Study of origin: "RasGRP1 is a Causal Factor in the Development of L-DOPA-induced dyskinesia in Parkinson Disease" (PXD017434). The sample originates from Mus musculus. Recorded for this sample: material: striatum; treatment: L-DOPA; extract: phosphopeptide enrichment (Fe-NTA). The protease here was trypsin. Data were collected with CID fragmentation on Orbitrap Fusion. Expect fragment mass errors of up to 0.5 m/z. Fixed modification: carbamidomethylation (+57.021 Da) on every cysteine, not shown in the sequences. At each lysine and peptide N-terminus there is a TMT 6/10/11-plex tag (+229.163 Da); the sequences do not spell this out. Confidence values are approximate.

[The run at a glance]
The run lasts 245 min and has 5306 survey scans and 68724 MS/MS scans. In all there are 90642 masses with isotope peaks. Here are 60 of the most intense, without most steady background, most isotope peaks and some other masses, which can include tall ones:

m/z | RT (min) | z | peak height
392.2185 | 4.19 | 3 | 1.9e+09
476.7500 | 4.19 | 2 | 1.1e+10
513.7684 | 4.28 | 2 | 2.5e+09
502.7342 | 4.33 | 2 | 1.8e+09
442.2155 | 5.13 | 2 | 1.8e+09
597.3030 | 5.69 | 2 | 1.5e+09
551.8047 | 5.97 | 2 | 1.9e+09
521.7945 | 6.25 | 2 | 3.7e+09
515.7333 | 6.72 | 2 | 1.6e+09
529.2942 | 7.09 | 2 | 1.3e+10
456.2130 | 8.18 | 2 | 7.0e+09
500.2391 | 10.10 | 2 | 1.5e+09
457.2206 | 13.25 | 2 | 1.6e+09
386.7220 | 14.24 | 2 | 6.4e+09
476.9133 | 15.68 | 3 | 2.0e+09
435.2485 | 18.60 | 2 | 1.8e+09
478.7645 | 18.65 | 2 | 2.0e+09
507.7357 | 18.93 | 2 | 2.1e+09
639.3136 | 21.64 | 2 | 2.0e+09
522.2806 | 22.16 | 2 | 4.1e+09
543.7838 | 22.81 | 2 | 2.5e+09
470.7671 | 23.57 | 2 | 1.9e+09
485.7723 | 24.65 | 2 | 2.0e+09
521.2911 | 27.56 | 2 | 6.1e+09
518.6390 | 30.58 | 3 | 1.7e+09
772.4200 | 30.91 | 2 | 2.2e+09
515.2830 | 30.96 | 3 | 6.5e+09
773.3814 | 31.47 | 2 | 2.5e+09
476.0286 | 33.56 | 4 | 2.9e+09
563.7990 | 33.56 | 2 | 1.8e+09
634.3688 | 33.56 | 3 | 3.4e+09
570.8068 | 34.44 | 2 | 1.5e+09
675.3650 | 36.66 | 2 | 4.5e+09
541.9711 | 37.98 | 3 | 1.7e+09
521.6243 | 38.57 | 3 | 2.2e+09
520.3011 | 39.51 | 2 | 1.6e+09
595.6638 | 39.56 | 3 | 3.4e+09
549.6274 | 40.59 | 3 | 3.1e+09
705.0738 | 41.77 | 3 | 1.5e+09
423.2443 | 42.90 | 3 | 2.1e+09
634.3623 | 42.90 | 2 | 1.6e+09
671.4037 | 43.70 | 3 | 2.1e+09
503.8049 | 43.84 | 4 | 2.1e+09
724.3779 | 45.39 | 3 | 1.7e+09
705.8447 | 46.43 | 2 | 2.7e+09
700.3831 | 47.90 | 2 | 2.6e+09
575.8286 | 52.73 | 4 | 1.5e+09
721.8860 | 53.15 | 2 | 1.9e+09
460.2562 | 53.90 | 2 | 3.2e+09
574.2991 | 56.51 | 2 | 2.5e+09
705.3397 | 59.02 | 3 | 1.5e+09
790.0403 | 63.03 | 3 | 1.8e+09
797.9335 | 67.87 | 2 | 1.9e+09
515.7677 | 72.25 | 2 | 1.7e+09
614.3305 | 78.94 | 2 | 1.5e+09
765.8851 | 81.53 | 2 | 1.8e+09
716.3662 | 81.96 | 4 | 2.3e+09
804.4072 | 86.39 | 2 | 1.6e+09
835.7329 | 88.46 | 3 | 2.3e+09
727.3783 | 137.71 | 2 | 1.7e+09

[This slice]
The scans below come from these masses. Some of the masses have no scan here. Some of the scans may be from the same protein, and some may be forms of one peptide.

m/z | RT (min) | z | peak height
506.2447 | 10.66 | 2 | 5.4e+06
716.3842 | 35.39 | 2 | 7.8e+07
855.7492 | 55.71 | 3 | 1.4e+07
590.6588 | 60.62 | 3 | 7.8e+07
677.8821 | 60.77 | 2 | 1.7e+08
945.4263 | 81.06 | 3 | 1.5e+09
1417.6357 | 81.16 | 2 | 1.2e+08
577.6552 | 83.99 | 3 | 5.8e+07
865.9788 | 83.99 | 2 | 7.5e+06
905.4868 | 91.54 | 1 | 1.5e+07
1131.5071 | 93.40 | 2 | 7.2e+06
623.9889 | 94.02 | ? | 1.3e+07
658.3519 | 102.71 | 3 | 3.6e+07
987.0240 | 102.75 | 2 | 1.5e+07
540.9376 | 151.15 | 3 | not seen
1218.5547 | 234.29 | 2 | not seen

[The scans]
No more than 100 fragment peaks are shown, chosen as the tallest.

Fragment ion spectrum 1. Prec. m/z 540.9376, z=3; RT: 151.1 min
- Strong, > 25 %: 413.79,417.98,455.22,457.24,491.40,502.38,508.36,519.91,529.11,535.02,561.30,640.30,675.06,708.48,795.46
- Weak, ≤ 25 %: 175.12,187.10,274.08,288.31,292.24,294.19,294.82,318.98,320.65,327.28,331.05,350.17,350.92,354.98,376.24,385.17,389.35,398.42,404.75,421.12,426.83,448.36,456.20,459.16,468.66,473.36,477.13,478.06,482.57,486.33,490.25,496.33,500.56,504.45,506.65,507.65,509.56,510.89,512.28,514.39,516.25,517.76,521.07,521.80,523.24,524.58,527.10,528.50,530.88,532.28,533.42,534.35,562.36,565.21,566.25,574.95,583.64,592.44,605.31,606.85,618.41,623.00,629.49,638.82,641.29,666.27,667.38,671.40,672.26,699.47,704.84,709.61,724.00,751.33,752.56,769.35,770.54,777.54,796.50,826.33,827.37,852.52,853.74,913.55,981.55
First choice: FIAFSGEGQS(ph)LR, probability 0.99
Source protein: Ubiquitin recognition factor in ER-associated degradation protein 1 (Ufd1, P70362)
Peak identities:
y1 175.12
y2 288.31
b4^2+ 354.98
y6^2+ 385.17
b5^2+ 398.42
y7^2+ 413.79
b6-H2O^2+ 417.98
y8-H2O^2+ 448.36
y3 455.22
y3 M+1 456.20
y8^2+ 457.24
b7-H2O^2+ 482.57
b2 490.25
b7^2+ 491.40
p-H3PO4^3+ 508.36
b8^2+ 519.91
y9-H2O^2+ 521.80
y9^2+ 530.88
a3 533.42
p-H2O^3+ 535.02
b3 561.30
b3 M+1 562.36
b10-H3PO4^2+ 618.41
y5 640.30
y5 M+1 641.29
y6-H3PO4 671.40
b11-H3PO4^2+ 675.06
b4 708.48
b4 M+1 709.61
y6 769.35
y6 M+1 770.54
b5 795.46
b5 M+1 796.50
y7 826.33
y7 M+1 827.37
b6 852.52
b7 981.55

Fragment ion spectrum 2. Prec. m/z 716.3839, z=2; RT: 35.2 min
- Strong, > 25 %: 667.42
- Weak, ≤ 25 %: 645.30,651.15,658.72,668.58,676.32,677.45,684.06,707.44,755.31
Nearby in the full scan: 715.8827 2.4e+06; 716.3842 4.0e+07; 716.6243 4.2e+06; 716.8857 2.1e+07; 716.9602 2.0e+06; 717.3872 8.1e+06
First choice: SRS(ph)DTSLK, probability 0.30 / S(ph)RSDTSLK, probability 0.25
Same sequence; the site is what is uncertain.
Source protein: Fatty acid synthase (Fasn, P19096), if the peptide is right
Peak identities (best match):
p-H3PO4^2+ 667.42
y4 677.45
p-H2O^2+ 707.44
b4 755.31

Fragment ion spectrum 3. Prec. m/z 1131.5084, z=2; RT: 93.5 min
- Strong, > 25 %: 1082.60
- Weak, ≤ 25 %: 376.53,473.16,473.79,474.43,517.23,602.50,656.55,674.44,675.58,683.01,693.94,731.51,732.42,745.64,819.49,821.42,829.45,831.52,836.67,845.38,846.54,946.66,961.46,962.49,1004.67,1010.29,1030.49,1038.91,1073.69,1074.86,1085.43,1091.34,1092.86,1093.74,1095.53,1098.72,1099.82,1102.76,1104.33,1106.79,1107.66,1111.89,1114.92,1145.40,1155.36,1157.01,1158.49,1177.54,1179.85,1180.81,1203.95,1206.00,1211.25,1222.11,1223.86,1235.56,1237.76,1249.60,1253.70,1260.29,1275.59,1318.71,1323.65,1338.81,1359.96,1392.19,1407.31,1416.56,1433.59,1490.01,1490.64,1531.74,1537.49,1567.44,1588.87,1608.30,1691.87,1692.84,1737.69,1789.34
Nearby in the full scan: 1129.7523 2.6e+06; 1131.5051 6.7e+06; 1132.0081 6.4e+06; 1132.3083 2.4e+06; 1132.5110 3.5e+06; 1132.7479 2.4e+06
First choice: EGEEPT(ph)VYSDDEEPK, probability 0.75 / EGEEPTVYS(ph)DDEEPK, probability 0.20
Same sequence; the site is what is uncertain.
Source protein: Membrane-associated progesterone receptor component 1 (Pgrmc1, O55022)
Peak identities (best match):
b4 674.44
b4 M+1 675.58
y4 731.51
y4 M+1 732.42
y5 846.54
y7-H2O 1030.49
p-H3PO4^2+ 1082.60
b10-H3PO4 1318.71
b13-H3PO4 1691.87
b13-H3PO4 M+1 1692.84

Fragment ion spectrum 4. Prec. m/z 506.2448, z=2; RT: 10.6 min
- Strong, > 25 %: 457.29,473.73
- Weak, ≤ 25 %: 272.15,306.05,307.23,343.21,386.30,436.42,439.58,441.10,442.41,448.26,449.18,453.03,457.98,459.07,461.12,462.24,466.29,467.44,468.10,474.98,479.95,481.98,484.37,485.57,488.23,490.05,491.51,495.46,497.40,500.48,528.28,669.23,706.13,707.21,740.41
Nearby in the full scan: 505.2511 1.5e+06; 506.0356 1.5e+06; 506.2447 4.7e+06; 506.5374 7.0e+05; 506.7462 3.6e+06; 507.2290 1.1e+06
First choice: S(ph)SANAPR, probability 0.50 / SS(ph)ANAPR, probability 0.45
Same sequence; the site is what is uncertain.
Source protein: Serine/arginine repetitive matrix protein 3 (Srrm3, Q80WV7)
Peak identities (best match):
y2 272.15
y3 343.21
b2-H3PO4 386.30
b2-H2O 466.29
b2-H2O M+1 467.44
p-H2O^2+ 497.40
y5 528.28
b4 669.23
b5 740.41

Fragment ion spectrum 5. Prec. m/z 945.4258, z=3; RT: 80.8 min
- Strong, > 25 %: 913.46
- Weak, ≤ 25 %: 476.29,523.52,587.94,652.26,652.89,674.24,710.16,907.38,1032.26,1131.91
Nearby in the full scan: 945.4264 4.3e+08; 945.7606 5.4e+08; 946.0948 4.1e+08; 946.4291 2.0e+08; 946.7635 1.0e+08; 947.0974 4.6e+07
First choice: EGEEPTVYS(ph)DDEEPKDETAR, probability 0.35 / EGEEPT(ph)VYSDDEEPKDETAR, probability 0.30 / EGEEPTVY(ph)SDDEEPKDETAR, probability 0.25
Same sequence; the site is what is uncertain.
Source protein: Membrane-associated progesterone receptor component 1 (Pgrmc1, O55022)
Peak identities (best match):
y4 476.29
y7^2+ 523.52
b4 674.24
y10^2+ 710.16

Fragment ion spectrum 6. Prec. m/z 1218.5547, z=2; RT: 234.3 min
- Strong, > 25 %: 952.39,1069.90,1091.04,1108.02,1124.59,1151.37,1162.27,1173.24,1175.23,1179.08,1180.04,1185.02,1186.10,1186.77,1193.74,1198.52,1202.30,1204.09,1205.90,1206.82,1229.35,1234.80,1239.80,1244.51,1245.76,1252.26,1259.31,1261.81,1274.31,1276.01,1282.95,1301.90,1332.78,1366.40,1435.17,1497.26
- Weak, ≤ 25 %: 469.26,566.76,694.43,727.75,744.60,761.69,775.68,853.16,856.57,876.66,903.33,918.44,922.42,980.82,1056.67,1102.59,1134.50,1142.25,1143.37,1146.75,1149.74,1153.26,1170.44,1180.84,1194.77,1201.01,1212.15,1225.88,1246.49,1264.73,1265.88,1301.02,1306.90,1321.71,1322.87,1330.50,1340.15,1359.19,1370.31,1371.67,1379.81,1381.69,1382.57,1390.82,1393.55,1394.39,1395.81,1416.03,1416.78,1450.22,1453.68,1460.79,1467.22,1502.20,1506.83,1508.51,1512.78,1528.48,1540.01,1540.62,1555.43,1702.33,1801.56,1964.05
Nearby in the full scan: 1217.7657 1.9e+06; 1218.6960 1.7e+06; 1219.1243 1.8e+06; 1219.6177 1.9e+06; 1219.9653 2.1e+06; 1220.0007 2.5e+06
First choice: unknown

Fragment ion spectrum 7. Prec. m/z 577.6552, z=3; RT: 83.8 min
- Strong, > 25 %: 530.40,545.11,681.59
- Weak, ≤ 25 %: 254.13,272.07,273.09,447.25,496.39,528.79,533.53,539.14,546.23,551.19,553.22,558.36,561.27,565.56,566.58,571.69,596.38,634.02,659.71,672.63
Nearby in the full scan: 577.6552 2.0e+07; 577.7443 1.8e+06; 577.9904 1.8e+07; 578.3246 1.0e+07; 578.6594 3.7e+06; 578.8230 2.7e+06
First choice: RPPVVVNLSTS(ph)PR, probability 0.85
Source protein: Apical junction component 1 homolog (Ajm1, A2AJA9)
Peak identities:
y2 272.07
p-H3PO4^3+ 545.11
b8^2+ 553.22
p-H2O^3+ 571.69
b11-H3PO4^2+ 681.59

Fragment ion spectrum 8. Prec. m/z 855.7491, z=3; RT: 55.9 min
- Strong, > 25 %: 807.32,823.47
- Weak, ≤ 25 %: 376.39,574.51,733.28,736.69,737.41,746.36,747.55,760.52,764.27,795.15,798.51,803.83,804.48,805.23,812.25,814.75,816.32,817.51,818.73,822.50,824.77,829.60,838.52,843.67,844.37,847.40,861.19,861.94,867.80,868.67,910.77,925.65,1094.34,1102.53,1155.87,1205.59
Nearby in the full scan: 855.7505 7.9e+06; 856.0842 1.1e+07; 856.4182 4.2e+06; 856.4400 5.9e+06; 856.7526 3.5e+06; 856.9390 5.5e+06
First choice: GSQEDDPAASQRPPS(ph)NSGVK, probability 0.55 / GSQEDDPAASQRPPSNS(ph)GVK, probability 0.30 / GSQEDDPAAS(ph)QRPPSNSGVK, probability 0.05
Same sequence; the site is what is uncertain.
Source protein: Transcription factor 20 (Tcf20, Q9EPQ8)
Peak identities (best match):
b12^2+ 736.69
b5 746.36
b5 M+1 747.55
y14-H3PO4^2+ 803.83
y13^2+ 804.48
p-H3PO4^3+ 823.47
b6 861.19
y15-H3PO4^2+ 861.94
b15-H3PO4^2+ 867.80

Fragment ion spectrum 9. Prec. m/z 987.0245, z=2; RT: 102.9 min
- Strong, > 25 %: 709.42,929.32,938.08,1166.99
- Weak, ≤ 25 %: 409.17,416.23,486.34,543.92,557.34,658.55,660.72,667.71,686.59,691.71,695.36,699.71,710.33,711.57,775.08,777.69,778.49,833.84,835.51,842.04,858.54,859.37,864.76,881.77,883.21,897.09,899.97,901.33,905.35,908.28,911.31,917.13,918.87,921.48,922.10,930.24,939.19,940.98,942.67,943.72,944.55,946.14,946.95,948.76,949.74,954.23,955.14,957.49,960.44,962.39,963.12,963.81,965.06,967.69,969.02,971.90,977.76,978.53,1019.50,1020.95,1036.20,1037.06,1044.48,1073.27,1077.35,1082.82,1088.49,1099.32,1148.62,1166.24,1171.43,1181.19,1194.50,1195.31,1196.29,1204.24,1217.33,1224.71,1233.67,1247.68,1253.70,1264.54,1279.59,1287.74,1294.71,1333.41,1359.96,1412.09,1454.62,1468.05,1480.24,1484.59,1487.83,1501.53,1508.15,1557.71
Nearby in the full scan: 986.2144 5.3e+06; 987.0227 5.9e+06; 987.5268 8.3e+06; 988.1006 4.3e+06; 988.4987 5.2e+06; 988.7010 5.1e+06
First choice: ASQGLATAPAS(ph)PPVLQR, probability 0.99
Source protein: Apical junction component 1 homolog (Ajm1, A2AJA9)
Peak identities:
y3 416.23
y6 709.42
y6 M+1 710.33
b8 929.32
b8 M+1 930.24
p-H3PO4^2+ 938.08
p-H2O^2+ 977.76
y9 1044.48
b11 1264.54
y12 1287.74
y15-H3PO4 1487.83
b14 1557.71

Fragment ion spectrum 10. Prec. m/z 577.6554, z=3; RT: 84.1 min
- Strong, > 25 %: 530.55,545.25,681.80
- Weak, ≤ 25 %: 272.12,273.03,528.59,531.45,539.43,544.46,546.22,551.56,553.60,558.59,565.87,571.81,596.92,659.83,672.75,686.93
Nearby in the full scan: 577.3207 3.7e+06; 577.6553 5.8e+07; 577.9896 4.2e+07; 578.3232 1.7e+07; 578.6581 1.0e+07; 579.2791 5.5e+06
First choice: RPPVVVNLSTS(ph)PR, probability 0.40 / RPPVVVNLS(ph)TSPR, probability 0.15 / RPPVVVNLST(ph)SPR, probability 0.05
Same sequence; the site is what is uncertain.
Source protein: Apical junction component 1 homolog (Ajm1, A2AJA9), if the peptide is right
Peak identities (best match):
y2 272.12
p-H3PO4^3+ 545.25
p-H2O^3+ 571.81
b11-H3PO4^2+ 681.80

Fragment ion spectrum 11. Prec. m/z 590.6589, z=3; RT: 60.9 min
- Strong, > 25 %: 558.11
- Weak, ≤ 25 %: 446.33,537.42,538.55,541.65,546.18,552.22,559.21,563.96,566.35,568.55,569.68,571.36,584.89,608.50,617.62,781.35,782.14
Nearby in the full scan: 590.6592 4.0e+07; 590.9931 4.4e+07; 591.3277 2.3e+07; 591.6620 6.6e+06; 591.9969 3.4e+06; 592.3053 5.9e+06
First choice: VALAAGS(ph)PTRPPPAR, probability 0.85
Source protein: Apical junction component 1 homolog (Ajm1, A2AJA9)
Peak identities:
y8^2+ 446.33
y5 537.42
y5 M+1 538.55
p-H3PO4^3+ 558.11
b4-H2O 566.35
b10-H3PO4^2+ 568.55
b7-H3PO4 781.35

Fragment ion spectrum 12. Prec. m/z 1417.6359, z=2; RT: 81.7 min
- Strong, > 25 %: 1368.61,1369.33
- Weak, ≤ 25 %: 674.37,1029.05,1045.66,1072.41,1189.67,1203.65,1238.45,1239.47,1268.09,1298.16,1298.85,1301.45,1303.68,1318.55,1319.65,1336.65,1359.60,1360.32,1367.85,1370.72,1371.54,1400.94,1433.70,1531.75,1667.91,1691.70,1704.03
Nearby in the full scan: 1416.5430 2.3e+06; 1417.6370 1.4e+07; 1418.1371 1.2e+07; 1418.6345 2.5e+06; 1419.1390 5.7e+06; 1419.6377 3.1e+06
First choice: EGEEPTVYS(ph)DDEEPKDETAR, probability 0.50 / EGEEPT(ph)VYSDDEEPKDETAR, probability 0.35
Same sequence; the site is what is uncertain.
Source protein: Membrane-associated progesterone receptor component 1 (Pgrmc1, O55022)
Peak identities (best match):
b4 674.37
y7 1045.66
b9-H3PO4 1203.65
y19^2+ 1238.45
b9 1301.45
y9 1303.68
b10-H3PO4 1318.55
p-H3PO4^2+ 1368.61
b11-H3PO4 1433.70
b11 1531.75
b13-H3PO4 1691.70

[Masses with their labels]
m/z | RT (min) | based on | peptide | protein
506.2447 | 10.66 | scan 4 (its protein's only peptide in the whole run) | S(ph)SANAPR (site uncertain) | Srrm3 (rests on one peptide)
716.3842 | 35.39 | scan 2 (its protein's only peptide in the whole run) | SRS(ph)DTSLK (only a guess) | Fasn, if the peptide is right (rests on one peptide)
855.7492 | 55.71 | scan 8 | GSQEDDPAASQRPPS(ph)NSGVK (site uncertain) | Tcf20
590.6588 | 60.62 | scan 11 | VALAAGS(ph)PTRPPPAR | Ajm1
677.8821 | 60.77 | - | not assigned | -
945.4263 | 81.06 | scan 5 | EGEEPTVYS(ph)DDEEPKDETAR (site uncertain) | Pgrmc1
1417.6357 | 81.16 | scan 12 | EGEEPTVYS(ph)DDEEPKDETAR (site uncertain) | Pgrmc1
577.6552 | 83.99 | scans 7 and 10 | RPPVVVNLSTS(ph)PR | Ajm1
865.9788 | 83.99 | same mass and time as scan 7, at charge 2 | RPPVVVNLSTS(ph)PR | Ajm1
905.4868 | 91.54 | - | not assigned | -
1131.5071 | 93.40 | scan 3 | EGEEPT(ph)VYSDDEEPK (site uncertain) | Pgrmc1
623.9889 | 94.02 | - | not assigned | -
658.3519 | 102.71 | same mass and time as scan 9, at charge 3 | ASQGLATAPAS(ph)PPVLQR | Ajm1
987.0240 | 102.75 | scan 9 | ASQGLATAPAS(ph)PPVLQR | Ajm1
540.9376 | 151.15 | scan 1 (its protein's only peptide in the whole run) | FIAFSGEGQS(ph)LR | Ufd1 (rests on one peptide)
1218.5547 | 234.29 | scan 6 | not assigned | -

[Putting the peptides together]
- Scans 3, 5 and 12: 2 peptides of Membrane-associated progesterone receptor component 1 (Pgrmc1, O55022). These scans cover residues 173-192 of its 195 residues.
- Scans 7, 9 and 11: 3 peptides of Apical junction component 1 homolog (Ajm1, A2AJA9). These scans cover residues 99-115, 489-501 and 848-862 of its 974 residues. Scan 10 may belong here too.